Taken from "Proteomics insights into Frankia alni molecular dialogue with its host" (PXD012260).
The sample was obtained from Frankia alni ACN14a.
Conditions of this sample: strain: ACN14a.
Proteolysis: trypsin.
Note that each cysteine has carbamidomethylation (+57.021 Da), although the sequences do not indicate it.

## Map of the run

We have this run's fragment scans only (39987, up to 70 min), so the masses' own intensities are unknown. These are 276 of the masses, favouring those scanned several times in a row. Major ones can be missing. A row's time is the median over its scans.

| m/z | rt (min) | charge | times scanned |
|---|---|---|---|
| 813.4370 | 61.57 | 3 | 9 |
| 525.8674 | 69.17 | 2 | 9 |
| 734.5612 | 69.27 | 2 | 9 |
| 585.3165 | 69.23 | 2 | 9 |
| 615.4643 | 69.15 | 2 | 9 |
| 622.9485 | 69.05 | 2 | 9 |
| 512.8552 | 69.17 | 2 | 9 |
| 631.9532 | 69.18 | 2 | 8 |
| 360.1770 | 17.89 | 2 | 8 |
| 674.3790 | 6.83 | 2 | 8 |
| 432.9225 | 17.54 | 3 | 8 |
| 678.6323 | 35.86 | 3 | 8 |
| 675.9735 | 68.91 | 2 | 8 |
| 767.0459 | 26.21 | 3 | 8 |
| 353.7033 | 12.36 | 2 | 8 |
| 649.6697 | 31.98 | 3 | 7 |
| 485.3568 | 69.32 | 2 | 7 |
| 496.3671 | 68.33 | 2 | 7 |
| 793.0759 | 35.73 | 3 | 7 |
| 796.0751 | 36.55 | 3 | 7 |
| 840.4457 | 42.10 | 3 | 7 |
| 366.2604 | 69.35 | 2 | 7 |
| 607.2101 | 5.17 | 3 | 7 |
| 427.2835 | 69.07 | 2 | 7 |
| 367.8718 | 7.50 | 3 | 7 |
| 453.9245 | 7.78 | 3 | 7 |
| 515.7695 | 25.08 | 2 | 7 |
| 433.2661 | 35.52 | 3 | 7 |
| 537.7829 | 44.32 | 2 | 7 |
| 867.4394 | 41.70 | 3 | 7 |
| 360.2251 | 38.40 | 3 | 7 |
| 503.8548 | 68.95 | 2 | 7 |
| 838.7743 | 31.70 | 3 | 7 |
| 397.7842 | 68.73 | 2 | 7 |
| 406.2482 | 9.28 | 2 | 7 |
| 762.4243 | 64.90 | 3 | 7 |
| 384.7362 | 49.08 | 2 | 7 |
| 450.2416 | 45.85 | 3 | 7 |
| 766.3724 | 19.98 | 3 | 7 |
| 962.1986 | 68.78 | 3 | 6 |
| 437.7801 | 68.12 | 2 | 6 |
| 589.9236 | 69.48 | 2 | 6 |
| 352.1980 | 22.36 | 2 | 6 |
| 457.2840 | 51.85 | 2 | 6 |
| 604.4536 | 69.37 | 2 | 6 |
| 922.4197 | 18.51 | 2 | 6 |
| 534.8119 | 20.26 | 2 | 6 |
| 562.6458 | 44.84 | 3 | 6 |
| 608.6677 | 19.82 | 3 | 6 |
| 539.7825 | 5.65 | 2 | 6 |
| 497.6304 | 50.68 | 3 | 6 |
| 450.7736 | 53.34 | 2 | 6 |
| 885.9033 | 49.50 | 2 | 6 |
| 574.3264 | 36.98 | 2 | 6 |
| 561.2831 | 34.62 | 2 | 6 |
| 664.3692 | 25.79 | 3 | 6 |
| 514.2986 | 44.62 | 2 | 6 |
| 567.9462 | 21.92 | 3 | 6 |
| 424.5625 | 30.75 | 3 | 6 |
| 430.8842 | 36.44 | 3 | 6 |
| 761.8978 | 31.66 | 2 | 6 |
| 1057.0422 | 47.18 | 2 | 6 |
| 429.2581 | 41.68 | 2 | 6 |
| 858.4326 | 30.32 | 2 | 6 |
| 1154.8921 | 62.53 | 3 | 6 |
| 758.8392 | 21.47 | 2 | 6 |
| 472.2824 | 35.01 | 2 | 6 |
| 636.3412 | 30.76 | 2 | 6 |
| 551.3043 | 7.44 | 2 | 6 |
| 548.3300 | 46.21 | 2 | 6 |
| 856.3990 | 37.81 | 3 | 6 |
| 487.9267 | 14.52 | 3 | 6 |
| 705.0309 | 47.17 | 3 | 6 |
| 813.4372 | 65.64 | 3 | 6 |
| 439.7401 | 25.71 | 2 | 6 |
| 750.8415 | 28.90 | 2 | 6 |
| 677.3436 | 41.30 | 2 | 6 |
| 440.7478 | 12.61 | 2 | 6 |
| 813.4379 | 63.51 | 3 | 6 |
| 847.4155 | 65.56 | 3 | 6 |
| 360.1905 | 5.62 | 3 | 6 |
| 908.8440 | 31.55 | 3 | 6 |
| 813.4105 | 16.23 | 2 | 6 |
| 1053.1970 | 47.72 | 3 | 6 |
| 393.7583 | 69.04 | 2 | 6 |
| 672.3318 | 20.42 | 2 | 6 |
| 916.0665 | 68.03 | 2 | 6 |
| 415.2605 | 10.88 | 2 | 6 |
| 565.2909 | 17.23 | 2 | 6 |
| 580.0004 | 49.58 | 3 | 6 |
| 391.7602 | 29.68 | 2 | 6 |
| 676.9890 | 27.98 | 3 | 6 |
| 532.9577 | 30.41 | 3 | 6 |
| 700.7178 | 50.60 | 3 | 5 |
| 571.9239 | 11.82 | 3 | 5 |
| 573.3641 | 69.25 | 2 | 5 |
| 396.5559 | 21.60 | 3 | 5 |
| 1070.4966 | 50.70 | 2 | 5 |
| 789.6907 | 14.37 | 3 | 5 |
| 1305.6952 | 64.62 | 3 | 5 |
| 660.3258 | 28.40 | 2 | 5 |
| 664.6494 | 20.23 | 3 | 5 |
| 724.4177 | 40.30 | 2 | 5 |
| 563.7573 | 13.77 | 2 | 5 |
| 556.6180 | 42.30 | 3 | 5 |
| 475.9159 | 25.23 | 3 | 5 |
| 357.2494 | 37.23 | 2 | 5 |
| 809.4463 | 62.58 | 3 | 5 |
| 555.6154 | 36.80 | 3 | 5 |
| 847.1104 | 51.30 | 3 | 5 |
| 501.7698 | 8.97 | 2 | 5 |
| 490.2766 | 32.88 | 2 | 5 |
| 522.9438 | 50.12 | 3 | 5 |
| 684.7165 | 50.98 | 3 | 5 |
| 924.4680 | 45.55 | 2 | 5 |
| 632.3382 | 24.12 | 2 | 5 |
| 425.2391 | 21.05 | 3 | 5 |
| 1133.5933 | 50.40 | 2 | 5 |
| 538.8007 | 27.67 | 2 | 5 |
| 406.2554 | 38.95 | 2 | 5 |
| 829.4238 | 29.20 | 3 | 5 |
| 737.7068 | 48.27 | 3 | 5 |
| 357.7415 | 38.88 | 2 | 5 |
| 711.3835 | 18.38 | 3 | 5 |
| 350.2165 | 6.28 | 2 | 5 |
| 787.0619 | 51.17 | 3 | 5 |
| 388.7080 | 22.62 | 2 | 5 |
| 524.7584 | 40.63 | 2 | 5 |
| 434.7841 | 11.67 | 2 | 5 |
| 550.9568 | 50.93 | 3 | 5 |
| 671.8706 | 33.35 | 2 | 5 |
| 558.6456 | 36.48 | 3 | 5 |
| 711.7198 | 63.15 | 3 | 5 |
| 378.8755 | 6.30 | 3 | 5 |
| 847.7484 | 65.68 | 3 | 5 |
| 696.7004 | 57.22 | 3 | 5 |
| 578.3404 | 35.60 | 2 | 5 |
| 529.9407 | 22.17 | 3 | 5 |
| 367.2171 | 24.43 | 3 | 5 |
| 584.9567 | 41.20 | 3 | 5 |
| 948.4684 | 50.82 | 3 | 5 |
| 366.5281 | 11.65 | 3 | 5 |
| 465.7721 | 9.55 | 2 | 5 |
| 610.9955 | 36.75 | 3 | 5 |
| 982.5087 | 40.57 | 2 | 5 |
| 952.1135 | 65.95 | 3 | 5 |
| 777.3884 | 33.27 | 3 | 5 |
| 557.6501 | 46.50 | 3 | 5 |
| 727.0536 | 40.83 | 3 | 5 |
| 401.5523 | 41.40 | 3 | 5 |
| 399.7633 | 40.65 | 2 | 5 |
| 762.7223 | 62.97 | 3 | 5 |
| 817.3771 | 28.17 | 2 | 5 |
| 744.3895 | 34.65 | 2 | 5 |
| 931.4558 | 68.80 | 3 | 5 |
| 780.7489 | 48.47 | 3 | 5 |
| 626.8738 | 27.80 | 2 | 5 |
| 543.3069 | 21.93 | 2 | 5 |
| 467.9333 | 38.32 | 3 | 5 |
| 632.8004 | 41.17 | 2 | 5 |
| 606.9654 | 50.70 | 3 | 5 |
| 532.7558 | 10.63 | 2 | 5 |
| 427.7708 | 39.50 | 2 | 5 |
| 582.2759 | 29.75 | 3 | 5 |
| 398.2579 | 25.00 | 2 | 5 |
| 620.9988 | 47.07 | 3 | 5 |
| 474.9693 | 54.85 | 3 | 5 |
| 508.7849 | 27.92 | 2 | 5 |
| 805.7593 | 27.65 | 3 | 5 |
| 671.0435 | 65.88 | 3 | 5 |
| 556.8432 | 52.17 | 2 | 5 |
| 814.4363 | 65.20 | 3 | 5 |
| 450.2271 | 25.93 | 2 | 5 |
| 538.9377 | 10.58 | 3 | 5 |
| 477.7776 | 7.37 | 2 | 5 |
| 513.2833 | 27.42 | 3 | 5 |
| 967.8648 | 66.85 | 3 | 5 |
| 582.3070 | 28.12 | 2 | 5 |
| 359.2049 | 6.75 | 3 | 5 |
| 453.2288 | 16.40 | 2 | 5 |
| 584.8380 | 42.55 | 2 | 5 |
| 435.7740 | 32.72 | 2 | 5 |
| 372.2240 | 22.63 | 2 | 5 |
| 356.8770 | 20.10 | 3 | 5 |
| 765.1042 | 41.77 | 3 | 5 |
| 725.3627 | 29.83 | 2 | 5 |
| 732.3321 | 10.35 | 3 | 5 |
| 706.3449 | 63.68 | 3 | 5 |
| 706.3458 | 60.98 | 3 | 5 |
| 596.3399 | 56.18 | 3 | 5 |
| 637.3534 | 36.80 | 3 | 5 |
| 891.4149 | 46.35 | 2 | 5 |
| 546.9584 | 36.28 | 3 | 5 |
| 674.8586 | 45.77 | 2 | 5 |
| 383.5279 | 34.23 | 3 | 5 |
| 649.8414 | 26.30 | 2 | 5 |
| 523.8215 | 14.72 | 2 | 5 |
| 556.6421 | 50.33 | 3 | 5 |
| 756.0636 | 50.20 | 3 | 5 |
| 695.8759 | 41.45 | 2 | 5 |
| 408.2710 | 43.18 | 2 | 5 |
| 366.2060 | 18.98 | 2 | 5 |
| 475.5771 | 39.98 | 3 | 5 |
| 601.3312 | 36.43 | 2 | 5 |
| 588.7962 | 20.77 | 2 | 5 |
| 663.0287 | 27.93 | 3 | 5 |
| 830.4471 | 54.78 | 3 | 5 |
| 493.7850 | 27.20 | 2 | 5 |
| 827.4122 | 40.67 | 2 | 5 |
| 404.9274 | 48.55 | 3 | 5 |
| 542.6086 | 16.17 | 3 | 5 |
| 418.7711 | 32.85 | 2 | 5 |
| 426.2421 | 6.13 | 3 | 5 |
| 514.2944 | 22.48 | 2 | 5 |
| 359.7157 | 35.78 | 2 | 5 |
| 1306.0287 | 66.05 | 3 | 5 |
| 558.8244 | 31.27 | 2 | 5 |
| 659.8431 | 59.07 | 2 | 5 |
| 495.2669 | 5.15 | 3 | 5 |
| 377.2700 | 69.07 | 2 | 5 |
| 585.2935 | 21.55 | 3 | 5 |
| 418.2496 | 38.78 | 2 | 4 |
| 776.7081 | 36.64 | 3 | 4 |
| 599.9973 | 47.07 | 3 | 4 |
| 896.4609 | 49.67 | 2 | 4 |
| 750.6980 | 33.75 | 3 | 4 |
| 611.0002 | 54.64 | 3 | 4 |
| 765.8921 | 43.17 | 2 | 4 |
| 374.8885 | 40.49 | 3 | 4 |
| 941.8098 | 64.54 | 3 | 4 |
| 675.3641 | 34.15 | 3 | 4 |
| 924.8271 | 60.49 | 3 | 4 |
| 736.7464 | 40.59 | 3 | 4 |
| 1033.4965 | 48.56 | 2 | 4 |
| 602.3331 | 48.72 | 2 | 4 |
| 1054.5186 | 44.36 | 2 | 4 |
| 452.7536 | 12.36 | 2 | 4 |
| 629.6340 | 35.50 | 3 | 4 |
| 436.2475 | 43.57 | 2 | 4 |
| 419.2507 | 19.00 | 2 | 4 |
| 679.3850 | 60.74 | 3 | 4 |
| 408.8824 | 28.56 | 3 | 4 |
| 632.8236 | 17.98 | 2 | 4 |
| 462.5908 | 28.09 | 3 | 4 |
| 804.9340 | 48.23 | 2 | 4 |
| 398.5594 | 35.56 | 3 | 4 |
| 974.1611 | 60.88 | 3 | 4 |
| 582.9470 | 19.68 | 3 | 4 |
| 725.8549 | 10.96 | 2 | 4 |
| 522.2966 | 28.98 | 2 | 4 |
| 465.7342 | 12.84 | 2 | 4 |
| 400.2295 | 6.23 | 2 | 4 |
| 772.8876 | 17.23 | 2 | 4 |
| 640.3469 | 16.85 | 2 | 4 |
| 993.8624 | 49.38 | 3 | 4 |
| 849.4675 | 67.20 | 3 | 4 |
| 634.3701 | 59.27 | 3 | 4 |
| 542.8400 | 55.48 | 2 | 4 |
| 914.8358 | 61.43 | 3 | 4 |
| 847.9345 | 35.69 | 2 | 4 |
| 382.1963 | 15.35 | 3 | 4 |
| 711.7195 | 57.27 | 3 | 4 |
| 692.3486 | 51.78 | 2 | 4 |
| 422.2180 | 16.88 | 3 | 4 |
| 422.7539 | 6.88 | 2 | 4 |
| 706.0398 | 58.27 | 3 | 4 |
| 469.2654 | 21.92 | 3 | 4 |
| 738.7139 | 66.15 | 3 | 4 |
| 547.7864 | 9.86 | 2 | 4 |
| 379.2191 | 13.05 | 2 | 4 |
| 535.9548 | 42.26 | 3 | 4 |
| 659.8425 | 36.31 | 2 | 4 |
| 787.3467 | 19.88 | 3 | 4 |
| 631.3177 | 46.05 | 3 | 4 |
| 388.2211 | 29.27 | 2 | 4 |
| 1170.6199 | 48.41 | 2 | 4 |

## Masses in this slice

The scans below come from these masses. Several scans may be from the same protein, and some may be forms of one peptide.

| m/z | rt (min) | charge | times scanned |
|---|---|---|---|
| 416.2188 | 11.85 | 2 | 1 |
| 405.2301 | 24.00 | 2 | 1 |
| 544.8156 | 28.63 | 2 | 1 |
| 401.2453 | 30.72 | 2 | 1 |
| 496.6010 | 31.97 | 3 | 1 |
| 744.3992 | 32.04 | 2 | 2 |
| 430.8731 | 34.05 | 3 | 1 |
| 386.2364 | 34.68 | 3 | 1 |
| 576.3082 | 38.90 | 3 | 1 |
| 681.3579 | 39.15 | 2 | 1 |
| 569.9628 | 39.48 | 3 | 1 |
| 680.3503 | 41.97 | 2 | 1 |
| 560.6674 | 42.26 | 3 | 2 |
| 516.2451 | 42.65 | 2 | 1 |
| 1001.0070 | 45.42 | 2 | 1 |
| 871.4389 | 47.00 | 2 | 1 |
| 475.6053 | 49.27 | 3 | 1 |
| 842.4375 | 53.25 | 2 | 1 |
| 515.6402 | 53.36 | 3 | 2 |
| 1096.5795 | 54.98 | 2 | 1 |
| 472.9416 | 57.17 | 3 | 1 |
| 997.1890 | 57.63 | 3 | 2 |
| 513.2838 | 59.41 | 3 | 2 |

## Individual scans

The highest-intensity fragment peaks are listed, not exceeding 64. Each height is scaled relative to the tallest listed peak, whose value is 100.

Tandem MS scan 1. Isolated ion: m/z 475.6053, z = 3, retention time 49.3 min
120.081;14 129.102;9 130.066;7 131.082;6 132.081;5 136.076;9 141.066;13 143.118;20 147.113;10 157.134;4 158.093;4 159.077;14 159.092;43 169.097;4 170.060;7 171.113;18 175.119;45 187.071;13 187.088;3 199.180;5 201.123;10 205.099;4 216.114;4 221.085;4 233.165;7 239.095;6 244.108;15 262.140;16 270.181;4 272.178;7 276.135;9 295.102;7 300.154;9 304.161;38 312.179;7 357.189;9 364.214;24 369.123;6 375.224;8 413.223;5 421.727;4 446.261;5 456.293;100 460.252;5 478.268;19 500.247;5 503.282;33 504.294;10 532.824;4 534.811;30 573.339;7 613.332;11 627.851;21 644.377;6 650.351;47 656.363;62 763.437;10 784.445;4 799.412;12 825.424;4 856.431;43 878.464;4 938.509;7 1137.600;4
Hits:
1) IGWILDRDPALR - 99%
Source protein: Glycerol kinase (glpK, Q0RH26)
Matched peaks: 456.293 = y4, 656.363 = y11²⁺, 175.119 = y1, 159.092 = immonium W, 534.811 = y9²⁺, 364.214 = y6²⁺, 627.851 = y10²⁺, 143.118 = a2, 478.268 = y8²⁺, 171.113 = b2, 244.108 = int. GW, 357.189 = b3, 938.509 = y8-NH3, 500.247 = int. LDRD, 421.727 = y7²⁺, 825.424 = y7-NH3, 216.114 = int. GW-CO, 158.093 = y1-NH3, 1137.600 = b10, 169.097 = int. PA

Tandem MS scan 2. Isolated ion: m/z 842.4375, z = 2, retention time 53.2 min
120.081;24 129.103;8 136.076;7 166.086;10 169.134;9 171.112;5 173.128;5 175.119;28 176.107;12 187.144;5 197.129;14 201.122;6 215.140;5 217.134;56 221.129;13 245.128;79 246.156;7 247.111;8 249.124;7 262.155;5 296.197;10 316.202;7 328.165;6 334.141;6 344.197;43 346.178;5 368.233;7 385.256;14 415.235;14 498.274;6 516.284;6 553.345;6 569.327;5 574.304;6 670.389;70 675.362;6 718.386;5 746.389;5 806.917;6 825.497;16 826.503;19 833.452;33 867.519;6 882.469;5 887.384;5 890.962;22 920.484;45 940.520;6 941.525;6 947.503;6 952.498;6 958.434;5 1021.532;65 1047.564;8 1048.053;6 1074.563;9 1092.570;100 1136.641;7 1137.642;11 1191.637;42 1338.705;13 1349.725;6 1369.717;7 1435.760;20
Hits:
1) FTPFVATSYPSTPLR - 99%
Source protein: UDP-N-acetylglucosamine--N-acetylmuramyl-(pentapeptide) pyrophosphoryl-undecaprenol N-acetylglucosamine transferase (murG, Q0RNP1)
Matched peaks: 1092.570 = y10, 245.128 = int. PF, 670.389 = y6, 1021.532 = y9, 217.134 = int. PF-CO, 920.484 = y8, 344.197 = int. PFV, 1191.637 = y11, 833.452 = y7, 175.119 = y1, 120.081 = immonium F, 1435.760 = y13, 385.256 = y3, 415.235 = int. PFVA, 221.129 = a2, 1338.705 = y12, 1074.563 = y10-H2O, 136.076 = immonium Y, 249.124 = b2, 368.233 = y3-NH3, 574.304 = b5-H2O, 516.284 = int. PFVAT, 328.165 = b3-H2O, 718.386 = y13²⁺, 746.389 = b7-H2O, 346.178 = b3, 171.112 = int. VA
Another precursor seems to contribute: VM[+15.9949]SPDPVDPAALAGLGR/2 at m/z 841.43, with 247.111 = b2, 334.141 = b3, 825.497 = y9, 940.520 = y10, 1136.641 = y12

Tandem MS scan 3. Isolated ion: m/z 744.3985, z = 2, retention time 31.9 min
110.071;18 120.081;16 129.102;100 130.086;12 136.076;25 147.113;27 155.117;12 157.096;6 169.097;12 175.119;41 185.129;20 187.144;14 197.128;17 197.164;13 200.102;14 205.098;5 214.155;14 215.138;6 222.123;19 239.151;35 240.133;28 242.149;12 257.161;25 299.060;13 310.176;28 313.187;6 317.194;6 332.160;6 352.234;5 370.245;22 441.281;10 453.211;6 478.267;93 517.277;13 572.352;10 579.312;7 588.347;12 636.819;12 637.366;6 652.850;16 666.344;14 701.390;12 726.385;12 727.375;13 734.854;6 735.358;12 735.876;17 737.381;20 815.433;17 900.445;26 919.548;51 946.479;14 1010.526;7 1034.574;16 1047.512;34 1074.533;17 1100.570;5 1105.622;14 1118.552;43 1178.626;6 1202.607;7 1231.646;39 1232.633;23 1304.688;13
Hits:
1) KQIAFYASTPAYK - 99%
Source protein: N5,N10-methylenetetrahydromethanopterin reductase-related protein (FRAAL4774, Q0RGH2)
Matched peaks: 129.102 = y1-H2O, 478.267 = y4, 1118.552 = y10, 1231.646 = y11, 239.151 = b2-H2O, 1047.512 = y9, 310.176 = y2, 240.133 = b2-NH3, 147.113 = y1, 900.445 = y8, 136.076 = immonium Y, 257.161 = b2, 370.245 = b3, 185.129 = int. IA, 737.381 = y7, 735.876 = parent-NH3²⁺, 120.081 = immonium F, 214.155 = int. QI-CO, 666.344 = y6, 169.097 = int. PA, 242.149 = int. QI, 130.086 = y1-NH3, 588.347 = b5, 441.281 = b4, 579.312 = y5, 1010.526 = b9, 313.187 = int. QIA, 1178.626 = b11, 453.211 = int. AFYA, 332.160 = int. PAY, 352.234 = b3-H2O

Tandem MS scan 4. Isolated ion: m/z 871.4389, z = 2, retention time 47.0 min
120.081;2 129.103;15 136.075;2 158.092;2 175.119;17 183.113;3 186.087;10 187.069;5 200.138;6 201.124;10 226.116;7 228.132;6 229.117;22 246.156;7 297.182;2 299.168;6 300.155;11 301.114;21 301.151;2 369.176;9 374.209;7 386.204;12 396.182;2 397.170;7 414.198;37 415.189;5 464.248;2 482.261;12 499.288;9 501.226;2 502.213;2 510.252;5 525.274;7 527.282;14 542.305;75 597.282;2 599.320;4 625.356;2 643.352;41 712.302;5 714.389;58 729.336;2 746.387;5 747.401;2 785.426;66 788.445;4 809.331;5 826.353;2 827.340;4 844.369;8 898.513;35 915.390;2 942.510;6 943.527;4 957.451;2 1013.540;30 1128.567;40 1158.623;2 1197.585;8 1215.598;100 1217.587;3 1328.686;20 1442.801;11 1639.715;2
Hits:
1) IDANLSDDLAATPAGAAR - 99%
Source protein: N5,N10-methylenetetrahydromethanopterin reductase-related protein (FRAAL4774, Q0RGH2)
Matched peaks: 1215.598 = y13, 542.305 = y6, 785.426 = y9, 714.389 = y8, 643.352 = y7, 1128.567 = y12, 414.198 = b4, 898.513 = y10, 1013.540 = y11, 229.117 = b2, 301.114 = int. DAN, 1328.686 = y14, 175.119 = y1, 527.282 = b5, 386.204 = a4, 300.155 = b3, 186.087 = int. AN, 201.124 = a2, 499.288 = a5, 1197.585 = y13-H2O, 844.369 = b8, 397.170 = b4-NH3, 246.156 = y2, 525.274 = y6-NH3, 226.116 = int. PAG, 187.069 = int. DA, 510.252 = b5-NH3, 827.340 = b8-NH3, 597.282 = b6-NH3, 729.336 = b7, 826.353 = b8-H2O, 158.092 = y1-NH3, 957.451 = b9

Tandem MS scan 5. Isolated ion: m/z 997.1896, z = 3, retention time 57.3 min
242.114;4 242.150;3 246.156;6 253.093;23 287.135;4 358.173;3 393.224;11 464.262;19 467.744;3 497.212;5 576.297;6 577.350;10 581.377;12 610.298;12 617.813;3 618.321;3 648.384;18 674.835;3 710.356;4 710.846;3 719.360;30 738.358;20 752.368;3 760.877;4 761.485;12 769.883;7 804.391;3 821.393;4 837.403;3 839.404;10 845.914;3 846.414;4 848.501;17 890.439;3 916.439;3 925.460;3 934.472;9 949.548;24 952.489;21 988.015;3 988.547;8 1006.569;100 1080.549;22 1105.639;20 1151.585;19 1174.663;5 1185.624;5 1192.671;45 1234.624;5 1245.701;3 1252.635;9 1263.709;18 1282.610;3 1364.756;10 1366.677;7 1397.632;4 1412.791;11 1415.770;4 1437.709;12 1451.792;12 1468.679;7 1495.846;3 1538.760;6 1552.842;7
Hits:
1) HDPFLQTLQATNATSTASVGTSIAIAFAR - 90%
Source protein: N5,N10-methylenetetrahydromethanopterin reductase-related protein (FRAAL4774, Q0RGH2)
Matched peaks: 1006.569 = y10, 1192.671 = y12, 719.360 = b13²⁺, 949.548 = y9, 253.093 = b2, 1080.549 = b9, 952.489 = b8, 1105.639 = y11, 738.358 = b6, 464.262 = y4, 1151.585 = b10, 648.384 = y6, 1263.709 = y13, 848.501 = y8, 610.298 = b5, 1451.792 = y15, 1437.709 = b13, 393.224 = y3, 577.350 = y5, 1364.756 = y14, 839.404 = b7, 1252.635 = b11, 934.472 = b8-H2O, 1366.677 = b12, 1552.842 = y16, 769.883 = b14²⁺, 576.297 = b10²⁺, 1538.760 = b14, 246.156 = y2, 497.212 = b4, 1234.624 = b11-H2O, 1174.663 = y12-H2O, 287.135 = int. ATN, 821.393 = b7-H2O, 710.356 = b13-H2O²⁺, 760.877 = b14-H2O²⁺, 674.835 = b12-H2O²⁺, 1245.701 = y13-H2O, 618.321 = b11-H2O²⁺ isotope, 890.439 = b17-H2O²⁺, 467.744 = b8-H2O²⁺, 804.391 = b15-H2O²⁺, 710.846 = b13-NH3²⁺, 617.813 = b11-H2O²⁺, 242.150 = int. LQ, 358.173 = int. ATNA

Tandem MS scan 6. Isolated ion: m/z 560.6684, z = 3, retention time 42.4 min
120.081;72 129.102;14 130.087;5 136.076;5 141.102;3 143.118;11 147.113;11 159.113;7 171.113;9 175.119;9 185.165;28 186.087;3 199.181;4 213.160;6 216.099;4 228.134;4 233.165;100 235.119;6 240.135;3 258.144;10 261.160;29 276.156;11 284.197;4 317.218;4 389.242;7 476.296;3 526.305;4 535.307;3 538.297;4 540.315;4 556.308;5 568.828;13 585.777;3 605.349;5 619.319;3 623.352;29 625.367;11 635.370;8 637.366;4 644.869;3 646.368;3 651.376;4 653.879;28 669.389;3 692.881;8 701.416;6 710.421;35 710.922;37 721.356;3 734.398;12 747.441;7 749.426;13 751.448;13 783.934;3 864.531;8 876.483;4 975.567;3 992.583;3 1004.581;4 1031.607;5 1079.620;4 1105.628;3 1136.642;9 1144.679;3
Hits:
1) FILGLGSQIKPHIEK - 99%
Source protein: N5,N10-methylenetetrahydromethanopterin reductase-related protein (FRAAL4774, Q0RGH2)
Matched peaks: 233.165 = a2, 120.081 = immonium F, 710.922 = y13²⁺ isotope, 710.421 = y13²⁺, 623.352 = y5, 261.160 = b2, 653.879 = y12²⁺, 129.102 = y1-H2O, 751.448 = y6, 568.828 = y10²⁺, 147.113 = y1, 625.367 = y11²⁺, 276.156 = y2, 143.118 = int. LG-CO, 258.144 = y2-H2O, 171.113 = int. LG, 1136.642 = y10, 864.531 = y7, 389.242 = y3, 235.119 = int. PH, 701.416 = y13-H2O²⁺, 130.087 = y1-NH3, 216.099 = int. SQ, 526.305 = y4, 284.197 = int. ILG, 540.315 = y9²⁺, 228.134 = int. GLG, 1079.620 = y9, 476.296 = int. IKPH, 992.583 = y8, 975.567 = y8-NH3, 644.869 = y12-H2O²⁺
Another precursor seems to contribute: LVGGTFTKEPYGIGIK/3 at m/z 560.65, with 213.160 = b2, 317.218 = y3, 747.441 = y7, 876.483 = y8, 1004.581 = y9, 1105.628 = y10

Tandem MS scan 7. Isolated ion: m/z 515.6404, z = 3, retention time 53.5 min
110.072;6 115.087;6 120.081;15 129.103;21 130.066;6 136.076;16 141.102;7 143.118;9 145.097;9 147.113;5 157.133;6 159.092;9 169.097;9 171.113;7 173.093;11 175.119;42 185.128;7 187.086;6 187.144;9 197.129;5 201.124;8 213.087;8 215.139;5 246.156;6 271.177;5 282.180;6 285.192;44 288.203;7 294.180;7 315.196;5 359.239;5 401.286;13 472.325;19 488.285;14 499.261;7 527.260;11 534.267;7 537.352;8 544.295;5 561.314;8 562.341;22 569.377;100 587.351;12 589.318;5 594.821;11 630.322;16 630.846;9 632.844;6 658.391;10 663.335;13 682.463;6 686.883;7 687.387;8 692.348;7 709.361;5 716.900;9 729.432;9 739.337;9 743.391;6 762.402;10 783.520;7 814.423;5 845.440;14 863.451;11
Hits:
1) KYLEEVTLPALLR - 99%
Source protein: N5,N10-methylenetetrahydromethanopterin reductase-related protein (FRAAL4774, Q0RGH2)
Matched peaks: 569.377 = y5, 285.192 = y5²⁺, 175.119 = y1, 472.325 = y4, 136.076 = immonium Y, 845.440 = b7-H2O, 401.286 = y3, 663.335 = b5, 863.451 = b7, 762.402 = b6, 169.097 = int. PA, 187.144 = int. TL-CO, 201.124 = int. VT, 185.128 = int. AL, 141.102 = int. PA-CO, 288.203 = y2, 157.133 = int. AL-CO, 682.463 = y6, 282.180 = int. LPA, 271.177 = y2-NH3, 197.129 = int. TL-H2O, 215.139 = int. TL

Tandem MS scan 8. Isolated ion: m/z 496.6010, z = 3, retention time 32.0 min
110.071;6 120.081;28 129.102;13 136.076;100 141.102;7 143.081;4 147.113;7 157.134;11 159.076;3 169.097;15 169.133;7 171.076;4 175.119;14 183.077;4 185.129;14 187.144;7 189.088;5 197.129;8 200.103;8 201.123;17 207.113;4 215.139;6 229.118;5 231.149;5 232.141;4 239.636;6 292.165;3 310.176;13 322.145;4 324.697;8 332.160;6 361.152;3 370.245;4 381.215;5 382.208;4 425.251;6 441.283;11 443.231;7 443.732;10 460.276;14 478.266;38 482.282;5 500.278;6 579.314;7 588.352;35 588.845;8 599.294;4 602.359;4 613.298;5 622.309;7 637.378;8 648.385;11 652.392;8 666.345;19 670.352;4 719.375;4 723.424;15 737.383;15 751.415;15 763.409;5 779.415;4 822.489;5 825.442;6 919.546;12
Same neutral mass as scan 3, in a different charge state and at about the same time. Recurring here: scan 3's b4, b5, y1, y2, y4, y5, y6 and y7.
Hits:
1) KQIAFYASTPAYK - 99%
Source protein: N5,N10-methylenetetrahydromethanopterin reductase-related protein (FRAAL4774, Q0RGH2)
Matched peaks: 136.076 = immonium Y, 478.266 = y4, 588.352 = b5, 120.081 = b2-H2O²⁺, 666.345 = y6, 737.383 = y7, 169.097 = int. PA, 751.415 = b6, 129.102 = y1-H2O, 310.176 = y2, 441.283 = b4, 141.102 = int. PA-CO, 579.314 = y5, 147.113 = y1, 332.160 = int. PAY, 239.636 = y4²⁺, 189.088 = int. ST, 381.215 = y3, 719.375 = y7-H2O, 370.245 = b3, 171.076 = int. ST-H2O, 292.165 = y2-H2O, 159.076 = int. AS
Another precursor seems to contribute: LAAQADPVAAVHVAR/3 at m/z 496.95, with 175.119 = y1, 185.129 = b2, 482.282 = y4, 652.392 = y6, 723.424 = y7, 919.546 = y9

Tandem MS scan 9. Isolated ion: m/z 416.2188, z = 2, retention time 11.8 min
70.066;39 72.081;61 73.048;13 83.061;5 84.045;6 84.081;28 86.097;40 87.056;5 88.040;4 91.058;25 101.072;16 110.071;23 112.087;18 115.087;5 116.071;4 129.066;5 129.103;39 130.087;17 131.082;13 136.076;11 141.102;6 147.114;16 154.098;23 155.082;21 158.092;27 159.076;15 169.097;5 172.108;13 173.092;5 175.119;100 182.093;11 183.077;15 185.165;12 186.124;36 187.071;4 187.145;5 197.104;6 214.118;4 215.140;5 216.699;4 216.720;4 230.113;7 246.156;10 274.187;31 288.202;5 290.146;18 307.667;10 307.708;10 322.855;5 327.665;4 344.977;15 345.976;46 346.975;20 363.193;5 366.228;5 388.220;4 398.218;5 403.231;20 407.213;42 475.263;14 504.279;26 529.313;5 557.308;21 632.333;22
Hits:
1) QAGATLDR - 99%
Source protein: UDP-N-acetylglucosamine--N-acetylmuramyl-(pentapeptide) pyrophosphoryl-undecaprenol N-acetylglucosamine transferase (murG, Q0RNP1)
Matched peaks: 175.119 = y1, 407.213 = parent-H2O²⁺, 86.097 = immonium L/I, 158.092 = y1-NH3, 504.279 = y4, 632.333 = y6, 557.308 = y5-H2O, 403.231 = y3, 290.146 = y2, 112.087 = immonium R-NH3, 101.072 = a1, 183.077 = b2-NH3, 172.108 = a2, 182.093 = b2-H2O, 307.667 = y6-H2O²⁺, 230.113 = int. GAT, 84.045 = immonium Q-NH3, 88.040 = immonium D

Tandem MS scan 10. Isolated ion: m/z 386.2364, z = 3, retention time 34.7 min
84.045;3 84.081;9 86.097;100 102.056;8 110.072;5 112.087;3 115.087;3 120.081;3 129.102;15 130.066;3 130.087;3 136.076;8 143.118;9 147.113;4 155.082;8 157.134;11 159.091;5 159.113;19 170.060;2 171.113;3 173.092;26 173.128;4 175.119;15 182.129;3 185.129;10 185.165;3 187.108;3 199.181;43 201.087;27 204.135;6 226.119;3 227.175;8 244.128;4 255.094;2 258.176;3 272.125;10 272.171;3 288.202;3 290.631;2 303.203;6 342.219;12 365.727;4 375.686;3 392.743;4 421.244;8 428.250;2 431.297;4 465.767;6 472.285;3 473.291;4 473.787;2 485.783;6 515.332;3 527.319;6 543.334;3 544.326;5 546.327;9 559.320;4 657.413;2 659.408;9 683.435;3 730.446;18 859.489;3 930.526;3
Hits: no confident match

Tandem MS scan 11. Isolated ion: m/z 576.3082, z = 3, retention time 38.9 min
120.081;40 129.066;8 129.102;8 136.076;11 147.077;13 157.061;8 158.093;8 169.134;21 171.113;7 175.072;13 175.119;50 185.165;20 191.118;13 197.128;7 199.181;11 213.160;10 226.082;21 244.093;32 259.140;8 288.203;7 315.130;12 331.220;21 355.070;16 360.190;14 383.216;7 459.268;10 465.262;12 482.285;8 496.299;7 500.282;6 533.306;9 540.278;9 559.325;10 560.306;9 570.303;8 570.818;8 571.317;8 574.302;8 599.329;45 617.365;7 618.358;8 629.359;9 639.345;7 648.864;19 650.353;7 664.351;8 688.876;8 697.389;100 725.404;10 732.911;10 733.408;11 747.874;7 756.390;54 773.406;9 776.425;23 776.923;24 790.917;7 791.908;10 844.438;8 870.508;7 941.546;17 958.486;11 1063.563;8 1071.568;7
Hits:
1) SSSAPVGPAIVWQDRR with an M+1 precursor - 99%
Source protein: Glycerol kinase (glpK, Q0RH26)
Matched peaks: 697.389 = y12²⁺, 175.119 = y1, 599.329 = y10²⁺, 244.093 = b3-H2O, 776.923 = y14²⁺ isotope, 776.425 = y14²⁺, 331.220 = y2, 169.134 = int. PV-CO, 185.165 = int. IV-CO, 648.864 = y11²⁺, 147.077 = a2, 175.072 = b2, 315.130 = b4-H2O, 733.408 = y13²⁺ isotope, 732.911 = y13²⁺, 213.160 = int. IV, 688.876 = y12-NH3²⁺, 571.317 = y9²⁺ isotope, 574.302 = y4, 570.818 = y9²⁺, 157.061 = b2-H2O, 570.303 = parent-NH3³⁺, 158.093 = y1-NH3, 197.128 = int. PV

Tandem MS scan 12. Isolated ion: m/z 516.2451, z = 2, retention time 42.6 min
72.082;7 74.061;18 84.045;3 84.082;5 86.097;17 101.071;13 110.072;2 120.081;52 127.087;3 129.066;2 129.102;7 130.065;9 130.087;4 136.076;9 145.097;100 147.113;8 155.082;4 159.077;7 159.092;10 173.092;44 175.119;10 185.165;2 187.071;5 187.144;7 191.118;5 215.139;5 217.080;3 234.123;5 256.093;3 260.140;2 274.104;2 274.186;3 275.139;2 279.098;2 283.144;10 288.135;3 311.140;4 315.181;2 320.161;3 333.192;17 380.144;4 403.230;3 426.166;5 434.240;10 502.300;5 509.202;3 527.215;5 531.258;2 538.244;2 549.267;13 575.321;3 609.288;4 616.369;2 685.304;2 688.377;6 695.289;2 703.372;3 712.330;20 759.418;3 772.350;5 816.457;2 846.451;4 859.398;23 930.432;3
Hits:
1) TAFYDTWK - 99%
Source protein: N5,N10-methylenetetrahydromethanopterin reductase-related protein (FRAAL4774, Q0RGH2)
Matched peaks: 145.097 = a2, 120.081 = immonium F, 173.092 = b2, 859.398 = y6, 712.330 = y5, 74.061 = a1, 333.192 = y2, 549.267 = y4, 434.240 = y3, 283.144 = int. FY-CO, 159.092 = immonium W, 136.076 = immonium Y, 147.113 = y1, 129.102 = y1-H2O, 84.082 = immonium K-NH3, 527.215 = int. FYDT, 426.166 = int. FYD, 130.087 = y1-NH3, 311.140 = int. FY, 155.082 = b2-H2O, 380.144 = int. YDT, 288.135 = int. TW, 930.432 = y7, 217.080 = int. DT, 320.161 = b3, 260.140 = int. TW-CO, 275.139 = y4²⁺, 531.258 = y4-H2O, 279.098 = int. YD, 315.181 = y2-H2O

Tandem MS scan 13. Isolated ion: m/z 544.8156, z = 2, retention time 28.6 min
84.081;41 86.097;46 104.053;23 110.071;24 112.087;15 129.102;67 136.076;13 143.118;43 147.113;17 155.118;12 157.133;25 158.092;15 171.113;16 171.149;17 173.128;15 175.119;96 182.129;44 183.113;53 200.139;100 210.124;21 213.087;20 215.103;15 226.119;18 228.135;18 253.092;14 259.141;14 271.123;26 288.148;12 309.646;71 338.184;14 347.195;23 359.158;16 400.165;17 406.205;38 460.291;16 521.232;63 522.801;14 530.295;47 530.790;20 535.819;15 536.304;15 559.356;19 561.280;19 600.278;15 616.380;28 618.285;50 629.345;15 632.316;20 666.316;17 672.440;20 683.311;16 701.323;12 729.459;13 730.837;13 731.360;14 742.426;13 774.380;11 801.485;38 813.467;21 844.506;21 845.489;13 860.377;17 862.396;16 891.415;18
Hits:
1) MRELVLATR - 99%
Source protein: N5,N10-methylenetetrahydromethanopterin reductase-related protein (FRAAL4774, Q0RGH2)
Matched peaks: 175.119 = y1, 86.097 = immonium L/I, 801.485 = y7, 271.123 = b2-NH3, 104.053 = immonium M, 813.467 = b7, 672.440 = y6, 559.356 = y5, 400.165 = b3-NH3, 460.291 = y4, 158.092 = y1-NH3, 535.819 = parent-H2O²⁺, 536.304 = parent-NH3²⁺, 629.345 = b5, 112.087 = immonium R-NH3, 259.141 = y2-NH3, 742.426 = b6, 288.148 = b2
Another precursor seems to contribute: TVHDFTVDTPDGSSR/3 at m/z 545.25, with 338.184 = b3, 406.205 = y4, 521.232 = y5, 600.278 = b5, 618.285 = y6, 701.323 = b6

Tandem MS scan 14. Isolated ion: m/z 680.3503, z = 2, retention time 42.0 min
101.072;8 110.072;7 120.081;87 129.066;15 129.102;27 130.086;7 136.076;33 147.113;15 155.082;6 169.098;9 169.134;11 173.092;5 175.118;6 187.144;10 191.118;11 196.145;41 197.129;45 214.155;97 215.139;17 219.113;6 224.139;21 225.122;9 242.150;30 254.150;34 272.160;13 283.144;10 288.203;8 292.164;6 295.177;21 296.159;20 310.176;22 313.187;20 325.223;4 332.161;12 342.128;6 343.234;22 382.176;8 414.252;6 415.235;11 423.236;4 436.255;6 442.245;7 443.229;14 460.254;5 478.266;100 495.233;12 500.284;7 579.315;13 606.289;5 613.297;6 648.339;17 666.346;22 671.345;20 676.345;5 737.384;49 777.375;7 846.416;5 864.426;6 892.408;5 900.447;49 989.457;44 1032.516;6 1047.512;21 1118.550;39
Relative to scan 8, the neutral mass is about 128.10 Da lighter. The peaks in common include that scan's y1, y2, y4, y5, y6 and y7. Moved by the same mass: scan 8's b3 to 242.150 (b2 here), b4 to 313.187 (b3 here), b5 to 460.254 (b4 here).
Hits:
1) QIAFYASTPAYK - 99%
Source protein: N5,N10-methylenetetrahydromethanopterin reductase-related protein (FRAAL4774, Q0RGH2)
Matched peaks: 478.266 = y4, 214.155 = a2, 120.081 = immonium F, 737.384 = y7, 900.447 = y8, 1118.550 = y10, 136.076 = immonium Y, 242.150 = b2, 129.102 = y1-H2O, 666.346 = y6, 310.176 = y2, 295.177 = b3-H2O, 1047.512 = y9, 224.139 = b2-H2O, 296.159 = b3-NH3, 313.187 = b3, 671.345 = parent-H2O²⁺, 648.339 = y6-H2O, 147.113 = y1, 443.229 = b4-NH3, 579.315 = y5, 332.161 = int. PAY, 191.118 = int. AF-CO, 169.098 = int. PA, 225.122 = b2-NH3, 101.072 = a1, 382.176 = int. AFY, 442.245 = b4-H2O, 130.086 = y1-NH3, 219.113 = int. AF, 864.426 = b8-H2O, 1032.516 = b10-H2O, 292.164 = y2-H2O, 460.254 = b4, 606.289 = b5-NH3, 676.345 = b6-H2O

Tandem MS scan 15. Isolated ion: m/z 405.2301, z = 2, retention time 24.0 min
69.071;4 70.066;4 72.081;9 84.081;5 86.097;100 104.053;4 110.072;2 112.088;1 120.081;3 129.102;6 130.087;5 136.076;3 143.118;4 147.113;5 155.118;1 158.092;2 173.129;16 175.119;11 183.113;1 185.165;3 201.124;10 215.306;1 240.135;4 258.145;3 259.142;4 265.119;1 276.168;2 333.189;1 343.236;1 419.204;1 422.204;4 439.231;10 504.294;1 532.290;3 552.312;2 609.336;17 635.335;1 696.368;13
Hits:
1) ISGIYTR - 99%
Source protein: N5,N10-methylenetetrahydromethanopterin reductase-related protein (FRAAL4774, Q0RGH2)
Matched peaks: 86.097 = immonium L/I, 609.336 = y5, 173.129 = a2, 696.368 = y6, 175.119 = y1, 439.231 = y3, 201.124 = b2, 240.135 = b3-H2O, 422.204 = y3-NH3, 259.142 = y2-NH3, 136.076 = immonium Y, 258.145 = b3, 276.168 = y2, 552.312 = y4, 158.092 = y1-NH3, 112.088 = immonium R-NH3, 635.335 = b6, 183.113 = b2-H2O, 265.119 = int. YT

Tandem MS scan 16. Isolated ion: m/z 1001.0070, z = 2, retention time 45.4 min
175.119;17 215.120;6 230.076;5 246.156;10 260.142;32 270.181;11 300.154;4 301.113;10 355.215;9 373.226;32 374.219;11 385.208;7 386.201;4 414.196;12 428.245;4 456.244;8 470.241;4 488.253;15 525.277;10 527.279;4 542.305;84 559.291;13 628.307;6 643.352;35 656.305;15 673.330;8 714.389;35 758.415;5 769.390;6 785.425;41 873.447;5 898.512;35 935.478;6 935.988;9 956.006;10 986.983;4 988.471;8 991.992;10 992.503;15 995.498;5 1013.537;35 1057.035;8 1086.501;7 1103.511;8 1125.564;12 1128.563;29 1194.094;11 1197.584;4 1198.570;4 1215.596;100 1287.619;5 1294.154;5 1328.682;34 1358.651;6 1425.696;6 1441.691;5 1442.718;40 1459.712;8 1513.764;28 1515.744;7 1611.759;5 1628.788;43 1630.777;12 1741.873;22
Compared with scan 4, the neutral mass is about 259.14 Da heavier. Shared peaks include that scan's y7, y8, y9, y10, y11, y12, y13 and y14. Shifted by that mass: that scan's b2 to 488.253 (b4 here), b3 to 559.291 (b5 here), b4 to 673.330 (b6 here), b7 to 988.471 (b9 here), b8 to 1103.511 (b10 here).
Hits:
1) MKIDANLSDDLAATPAGAAR - 99%
Source protein: N5,N10-methylenetetrahydromethanopterin reductase-related protein (FRAAL4774, Q0RGH2)
Matched peaks: 1215.596 = y13, 542.305 = y6, 1628.788 = y17, 785.425 = y9, 1442.718 = y15, 714.389 = y8, 1013.537 = y11, 643.352 = y7, 898.512 = y10, 1328.682 = y14, 373.226 = b3, 260.142 = b2, 1128.563 = y12, 1513.764 = y16, 1741.873 = y18, 175.119 = y1, 488.253 = b4, 656.305 = b6-NH3, 992.503 = parent-NH3²⁺, 559.291 = b5, 414.196 = int. IDAN, 525.277 = y6-NH3, 246.156 = y2, 991.992 = parent-H2O²⁺, 301.113 = int. DAN, 935.988 = y19²⁺ isotope, 355.215 = b3-H2O, 1103.511 = b10, 988.471 = b9, 1459.712 = b14, 673.330 = b6, 769.390 = b7-NH3, 935.478 = y19²⁺, 1358.651 = b13, 1425.696 = y15-NH3, 1287.619 = b12, 873.447 = b8, 1441.691 = b14-H2O, 1611.759 = y17-NH3, 386.201 = int. ANLS, 1198.570 = b11-H2O, 1197.584 = y13-H2O, 300.154 = int. IDA, 470.241 = b4-H2O

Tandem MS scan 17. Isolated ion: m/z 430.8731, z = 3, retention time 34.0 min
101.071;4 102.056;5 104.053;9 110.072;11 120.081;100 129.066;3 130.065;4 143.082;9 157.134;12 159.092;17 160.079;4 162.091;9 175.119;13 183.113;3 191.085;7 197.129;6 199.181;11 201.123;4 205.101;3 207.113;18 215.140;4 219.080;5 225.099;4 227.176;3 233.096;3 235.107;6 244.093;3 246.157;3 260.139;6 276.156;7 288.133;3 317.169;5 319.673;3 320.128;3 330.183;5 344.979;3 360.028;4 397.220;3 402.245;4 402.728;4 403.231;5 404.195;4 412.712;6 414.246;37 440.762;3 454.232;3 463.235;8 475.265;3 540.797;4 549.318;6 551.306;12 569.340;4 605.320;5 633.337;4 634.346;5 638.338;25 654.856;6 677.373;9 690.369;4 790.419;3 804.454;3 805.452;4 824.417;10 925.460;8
Hits:
1) FSMTWSHPAAR - 99%
Source protein: N5,N10-methylenetetrahydromethanopterin reductase-related protein (FRAAL4774, Q0RGH2)
Matched peaks: 120.081 = immonium F, 414.246 = y4, 638.338 = y6, 207.113 = a2, 159.092 = immonium W, 175.119 = y1, 551.306 = y5, 110.072 = immonium H, 824.417 = y7, 104.053 = immonium M, 143.082 = int. AA, 925.460 = y8, 463.235 = y8²⁺, 191.085 = int. SM-CO, 276.156 = y5²⁺, 412.712 = y7²⁺, 235.107 = b2, 260.139 = int. TW-CO, 219.080 = int. SM, 225.099 = int. SH, 404.195 = y7-NH3²⁺, 288.133 = int. TW, 454.232 = y8-H2O²⁺, 246.157 = y2, 319.673 = y6²⁺, 320.128 = int. SMT, 233.096 = int. MT, 397.220 = y4-NH3, 205.101 = int. MT-CO

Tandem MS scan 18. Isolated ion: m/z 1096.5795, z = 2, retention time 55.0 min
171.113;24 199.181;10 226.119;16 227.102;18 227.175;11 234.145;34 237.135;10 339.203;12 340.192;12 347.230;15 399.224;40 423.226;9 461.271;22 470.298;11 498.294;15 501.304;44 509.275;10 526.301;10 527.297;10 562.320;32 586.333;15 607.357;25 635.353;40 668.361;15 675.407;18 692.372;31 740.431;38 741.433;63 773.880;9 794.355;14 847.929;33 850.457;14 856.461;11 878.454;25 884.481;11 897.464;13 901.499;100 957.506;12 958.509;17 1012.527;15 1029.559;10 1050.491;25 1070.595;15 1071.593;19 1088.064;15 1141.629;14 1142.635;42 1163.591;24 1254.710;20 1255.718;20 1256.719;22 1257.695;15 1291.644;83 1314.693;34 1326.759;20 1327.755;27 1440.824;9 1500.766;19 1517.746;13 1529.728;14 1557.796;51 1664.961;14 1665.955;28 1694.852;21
Hits:
1) AVLDVHGWGDLQPELTNLSK - 90%
Source protein: N5,N10-methylenetetrahydromethanopterin reductase-related protein (FRAAL4774, Q0RGH2)
Matched peaks: 901.499 = y8, 1291.644 = b12, 1557.796 = y14, 1142.635 = y10, 635.353 = b6, 399.224 = b4, 234.145 = y2, 1314.693 = y12, 847.929 = y15²⁺, 562.320 = y5, 692.372 = b7, 607.357 = a6, 1050.491 = b10, 878.454 = b8, 1163.591 = b11, 171.113 = b2, 461.271 = y4, 1694.852 = y15, 1500.766 = y13, 227.102 = int. PE, 675.407 = y6, 226.119 = int. QP, 1088.064 = parent-NH3²⁺, 347.230 = y3, 498.294 = b5, 1012.527 = y9-NH3, 668.361 = int. PELTNL, 850.457 = a8, 1517.746 = b14, 897.464 = y16²⁺, 339.203 = int. LQP, 470.298 = a5, 884.481 = y8-NH3, 1029.559 = y9, 237.135 = int. VH

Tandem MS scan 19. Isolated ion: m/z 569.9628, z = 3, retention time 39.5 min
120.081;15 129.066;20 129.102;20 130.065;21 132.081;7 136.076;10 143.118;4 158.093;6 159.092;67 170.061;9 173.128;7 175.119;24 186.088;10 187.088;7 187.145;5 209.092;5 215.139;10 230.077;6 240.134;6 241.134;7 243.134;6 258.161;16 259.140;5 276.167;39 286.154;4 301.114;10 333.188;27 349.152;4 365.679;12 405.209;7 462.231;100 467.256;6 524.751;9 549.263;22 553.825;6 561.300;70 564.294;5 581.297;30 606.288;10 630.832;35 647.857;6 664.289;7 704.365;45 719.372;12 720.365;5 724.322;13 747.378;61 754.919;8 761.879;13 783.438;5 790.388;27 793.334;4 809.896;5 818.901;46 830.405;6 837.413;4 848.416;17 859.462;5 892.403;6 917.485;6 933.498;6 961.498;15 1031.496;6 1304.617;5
Hits:
1) IEKEGYAGIWVGETR - 99%
Source protein: N5,N10-methylenetetrahydromethanopterin reductase-related protein (FRAAL4774, Q0RGH2)
Matched peaks: 462.231 = y4, 561.300 = y5, 159.092 = immonium W, 747.378 = y6, 276.167 = y2, 175.119 = y1, 848.416 = b8, 258.161 = int. WV-CO, 961.498 = b9, 365.679 = y6-NH3²⁺, 136.076 = immonium Y, 215.139 = a2, 405.209 = y3, 917.485 = y8, 830.405 = b8-H2O, 158.093 = y1-NH3, 933.498 = a9, 243.134 = b2, 259.140 = y2-NH3, 349.152 = int. GYAG, 286.154 = int. WV
Another precursor seems to contribute: AGGDFVLRVEDTDASR/3 at m/z 569.95, with 129.066 = b2, 186.088 = b3, 301.114 = b4, 333.188 = y3, 549.263 = y5, 664.289 = y6, 793.334 = y7, 892.403 = y8

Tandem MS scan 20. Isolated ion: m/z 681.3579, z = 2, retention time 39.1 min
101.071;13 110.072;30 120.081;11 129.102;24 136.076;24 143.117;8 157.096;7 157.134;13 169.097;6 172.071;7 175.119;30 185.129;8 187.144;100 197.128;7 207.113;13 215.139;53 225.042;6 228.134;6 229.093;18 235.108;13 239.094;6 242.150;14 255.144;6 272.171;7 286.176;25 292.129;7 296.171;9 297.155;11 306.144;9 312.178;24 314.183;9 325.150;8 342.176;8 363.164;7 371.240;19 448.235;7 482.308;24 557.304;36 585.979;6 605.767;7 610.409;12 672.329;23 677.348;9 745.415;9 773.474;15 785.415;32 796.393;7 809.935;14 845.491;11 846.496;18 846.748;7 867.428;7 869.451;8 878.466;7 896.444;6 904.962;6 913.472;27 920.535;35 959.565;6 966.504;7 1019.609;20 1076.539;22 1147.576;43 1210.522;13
Hits:
1) TIAYQLDGEPVR - 98%
Source protein: Glycerol kinase (glpK, Q0RH26)
Matched peaks: 187.144 = a2, 215.139 = b2, 1147.576 = y10, 557.304 = y5, 785.415 = y7, 175.119 = y1, 913.472 = y8, 286.176 = b3, 136.076 = immonium Y, 672.329 = y6, 1076.539 = y9, 371.240 = y3, 242.150 = int. QL, 235.108 = int. AY, 207.113 = int. AY-CO, 157.134 = int. IA-CO, 101.071 = immonium Q, 185.129 = int. IA, 197.128 = b2-H2O, 363.164 = int. AYQ, 448.235 = y8-H2O²⁺, 292.129 = int. YQ, 896.444 = y8-NH3
Another precursor seems to contribute: GNGLVFYKPLPR/2 at m/z 680.89, with 172.071 = b2, 229.093 = b3, 272.171 = y2, 342.176 = b4, 482.308 = y4, 920.535 = y7, 1019.609 = y8

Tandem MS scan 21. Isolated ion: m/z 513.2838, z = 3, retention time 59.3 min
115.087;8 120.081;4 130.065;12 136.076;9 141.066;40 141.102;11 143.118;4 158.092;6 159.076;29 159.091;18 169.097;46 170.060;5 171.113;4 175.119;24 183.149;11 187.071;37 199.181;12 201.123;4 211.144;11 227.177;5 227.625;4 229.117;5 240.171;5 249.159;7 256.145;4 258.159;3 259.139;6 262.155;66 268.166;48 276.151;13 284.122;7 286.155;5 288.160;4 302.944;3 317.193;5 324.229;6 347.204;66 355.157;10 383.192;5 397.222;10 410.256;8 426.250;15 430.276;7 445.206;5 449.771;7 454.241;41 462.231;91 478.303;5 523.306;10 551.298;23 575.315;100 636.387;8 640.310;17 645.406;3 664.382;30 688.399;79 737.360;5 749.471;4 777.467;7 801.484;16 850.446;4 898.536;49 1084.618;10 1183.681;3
Hits:
1) ADPAVWPLLLDATR - 99%
Source protein: N5,N10-methylenetetrahydromethanopterin reductase-related protein (FRAAL4774, Q0RGH2)
Matched peaks: 575.315 = y5, 462.231 = y4, 688.399 = y6, 347.204 = y3, 898.536 = y8, 268.166 = int. PAV, 169.097 = int. PA, 187.071 = b2, 664.382 = int. PAVWPL, 159.076 = a2, 175.119 = y1, 551.298 = int. PAVWP, 159.091 = immonium W, 640.310 = b6, 801.484 = y7, 199.181 = int. LL-CO, 141.102 = int. PA-CO, 211.144 = int. PL, 183.149 = int. PL-CO, 1084.618 = y9, 355.157 = b4, 397.222 = int. WPL, 284.122 = b3, 449.771 = y8²⁺, 259.139 = y2-NH3, 324.229 = int. PLL, 158.092 = y1-NH3, 286.155 = int. VW, 445.206 = y4-NH3, 229.117 = int. LD, 383.192 = int. DPAV, 227.177 = int. LL, 737.360 = b7, 288.160 = y5²⁺, 171.113 = int. AV, 201.123 = int. LD-CO, 143.118 = int. AV-CO, 850.446 = b8, 258.159 = y2-H2O, 1183.681 = y10

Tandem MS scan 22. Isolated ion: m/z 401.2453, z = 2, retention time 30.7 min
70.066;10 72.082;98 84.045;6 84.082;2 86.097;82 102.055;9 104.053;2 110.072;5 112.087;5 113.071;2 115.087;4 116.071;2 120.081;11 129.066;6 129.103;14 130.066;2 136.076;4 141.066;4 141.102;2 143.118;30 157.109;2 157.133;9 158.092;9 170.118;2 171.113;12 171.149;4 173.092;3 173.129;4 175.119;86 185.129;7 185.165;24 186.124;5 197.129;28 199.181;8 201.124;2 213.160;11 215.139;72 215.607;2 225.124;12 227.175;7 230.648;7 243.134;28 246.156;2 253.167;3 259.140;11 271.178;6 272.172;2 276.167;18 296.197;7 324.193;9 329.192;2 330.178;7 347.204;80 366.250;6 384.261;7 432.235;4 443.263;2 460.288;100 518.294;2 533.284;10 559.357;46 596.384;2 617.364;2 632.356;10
Relative to scan 13, this peptide measures about 287.14 Da lighter. Shared peaks include that scan's y1, y4 and y5.
Hits:
1) ELVLATR - 99%
Source protein: N5,N10-methylenetetrahydromethanopterin reductase-related protein (FRAAL4774, Q0RGH2)
Matched peaks: 460.288 = y4, 72.082 = immonium V, 175.119 = y1, 86.097 = immonium L/I, 347.204 = y3, 215.139 = a2, 559.357 = y5, 243.134 = b2, 185.165 = int. LV-CO, 276.167 = y2, 225.124 = b2-H2O, 213.160 = int. LV, 259.140 = y2-NH3, 158.092 = y1-NH3, 157.133 = int. LA-CO, 102.055 = a1, 324.193 = b3-H2O, 185.129 = int. LA, 330.178 = y3-NH3, 230.648 = y4²⁺, 84.045 = immonium E-H2O, 271.178 = y5-H2O²⁺, 112.087 = immonium R-NH3, 173.092 = int. AT, 329.192 = y3-H2O, 443.263 = y4-NH3, 157.109 = y1-H2O

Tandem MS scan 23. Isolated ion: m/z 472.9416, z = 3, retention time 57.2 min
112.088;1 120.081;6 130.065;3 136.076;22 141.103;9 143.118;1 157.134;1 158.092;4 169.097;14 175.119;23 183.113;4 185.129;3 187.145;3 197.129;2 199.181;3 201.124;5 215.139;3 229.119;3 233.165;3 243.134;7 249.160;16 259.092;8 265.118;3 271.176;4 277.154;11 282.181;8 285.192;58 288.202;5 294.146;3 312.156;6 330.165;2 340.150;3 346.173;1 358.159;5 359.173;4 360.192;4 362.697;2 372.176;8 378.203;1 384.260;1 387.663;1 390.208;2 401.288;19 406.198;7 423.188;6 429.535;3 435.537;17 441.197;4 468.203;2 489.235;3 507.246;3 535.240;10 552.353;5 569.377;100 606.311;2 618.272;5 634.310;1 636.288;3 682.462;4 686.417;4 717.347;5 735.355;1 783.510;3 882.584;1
Compared with scan 7, the neutral mass is about 128.10 Da lighter. The peaks in common include that scan's y1, y2, y3, y5, y5²⁺ and y6. Moved by the same mass: that scan's b5 to 535.240 (b4 here), b6 to 634.310 (b5 here), b7 to 735.355 (b6 here).
Hits:
1) YLEEVTLPALLR - 99%
Source protein: N5,N10-methylenetetrahydromethanopterin reductase-related protein (FRAAL4774, Q0RGH2)
Matched peaks: 569.377 = y5, 285.192 = y5²⁺, 175.119 = y1, 136.076 = immonium Y, 401.288 = y3, 249.160 = a2, 169.097 = int. PA, 277.154 = b2, 535.240 = b4, 141.103 = int. PA-CO, 372.176 = int. LEE, 282.181 = int. LPA, 259.092 = int. EE, 406.198 = b3, 243.134 = int. LE, 312.156 = int. EVT-H2O, 552.353 = y5-NH3, 201.124 = int. VT, 288.202 = y2, 717.347 = b6-H2O, 358.159 = int. EEV, 183.113 = int. VT-H2O, 682.462 = y6, 271.176 = y2-NH3, 158.092 = y1-NH3, 215.139 = int. TL, 783.510 = y7, 185.129 = int. AL, 187.145 = int. TL-CO, 340.150 = int. EEV-H2O, 229.119 = int. EV, 507.246 = a4, 606.311 = a5, 197.129 = int. TL-H2O, 330.165 = int. EVT, 735.355 = b6, 378.203 = a3, 384.260 = y3-NH3, 157.134 = int. AL-CO, 634.310 = b5, 882.584 = y8, 112.088 = immonium R-NH3

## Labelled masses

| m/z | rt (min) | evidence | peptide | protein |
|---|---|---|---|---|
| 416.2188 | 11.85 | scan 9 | QAGATLDR | murG |
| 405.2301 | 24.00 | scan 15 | ISGIYTR | N5,N10-methylenetetrahydromethanopterin reductase-related protein (Q0RGH2) |
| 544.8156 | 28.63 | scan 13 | MRELVLATR | N5,N10-methylenetetrahydromethanopterin reductase-related protein (Q0RGH2) |
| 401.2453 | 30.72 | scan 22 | ELVLATR | N5,N10-methylenetetrahydromethanopterin reductase-related protein (Q0RGH2) |
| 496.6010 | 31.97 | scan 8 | KQIAFYASTPAYK | N5,N10-methylenetetrahydromethanopterin reductase-related protein (Q0RGH2) |
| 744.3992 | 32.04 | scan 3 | KQIAFYASTPAYK | N5,N10-methylenetetrahydromethanopterin reductase-related protein (Q0RGH2) |
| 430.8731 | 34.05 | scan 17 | FSMTWSHPAAR | N5,N10-methylenetetrahydromethanopterin reductase-related protein (Q0RGH2) |
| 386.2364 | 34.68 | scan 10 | unassigned | - |
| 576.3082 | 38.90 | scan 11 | SSSAPVGPAIVWQDRR with an M+1 precursor | glpK |
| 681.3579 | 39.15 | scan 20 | TIAYQLDGEPVR | glpK |
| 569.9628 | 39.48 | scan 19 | IEKEGYAGIWVGETR | N5,N10-methylenetetrahydromethanopterin reductase-related protein (Q0RGH2) |
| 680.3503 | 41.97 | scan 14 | QIAFYASTPAYK | N5,N10-methylenetetrahydromethanopterin reductase-related protein (Q0RGH2) |
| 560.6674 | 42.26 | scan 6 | FILGLGSQIKPHIEK | N5,N10-methylenetetrahydromethanopterin reductase-related protein (Q0RGH2) |
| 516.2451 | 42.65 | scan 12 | TAFYDTWK | N5,N10-methylenetetrahydromethanopterin reductase-related protein (Q0RGH2) |
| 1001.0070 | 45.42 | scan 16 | MKIDANLSDDLAATPAGAAR | N5,N10-methylenetetrahydromethanopterin reductase-related protein (Q0RGH2) |
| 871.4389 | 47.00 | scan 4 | IDANLSDDLAATPAGAAR | N5,N10-methylenetetrahydromethanopterin reductase-related protein (Q0RGH2) |
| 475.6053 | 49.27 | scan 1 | IGWILDRDPALR | glpK |
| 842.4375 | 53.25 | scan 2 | FTPFVATSYPSTPLR | murG |
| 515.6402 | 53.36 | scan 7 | KYLEEVTLPALLR | N5,N10-methylenetetrahydromethanopterin reductase-related protein (Q0RGH2) |
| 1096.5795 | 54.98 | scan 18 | AVLDVHGWGDLQPELTNLSK | N5,N10-methylenetetrahydromethanopterin reductase-related protein (Q0RGH2) |
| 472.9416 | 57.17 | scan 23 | YLEEVTLPALLR | N5,N10-methylenetetrahydromethanopterin reductase-related protein (Q0RGH2) |
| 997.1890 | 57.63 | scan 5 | HDPFLQTLQATNATSTASVGTSIAIAFAR | N5,N10-methylenetetrahydromethanopterin reductase-related protein (Q0RGH2) |
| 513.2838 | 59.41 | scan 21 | ADPAVWPLLLDATR | N5,N10-methylenetetrahydromethanopterin reductase-related protein (Q0RGH2) |

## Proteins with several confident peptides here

- Scans 1, 11 and 20: 3 peptides of Glycerol kinase (glpK, Q0RH26). These scans cover residues 96-111, 145-156 and 293-304 of its 520 residues.
- Scans 2 and 9: 2 peptides of UDP-N-acetylglucosamine--N-acetylmuramyl-(pentapeptide) pyrophosphoryl-undecaprenol N-acetylglucosamine transferase (murG, Q0RNP1). These scans cover residues 85-92 and 139-153 of its 376 residues.
- Scans 3, 4, 5, 6, 7, 8, 12, 13, 14, 15, 16, 17, 18, 19, 21, 22 and 23: 16 peptides of N5,N10-methylenetetrahydromethanopterin reductase-related protein (FRAAL4774, Q0RGH2). These scans cover residues 1-64, 84-98, 100-119, 188-200, 239-271 and 307-335 of its 335 residues.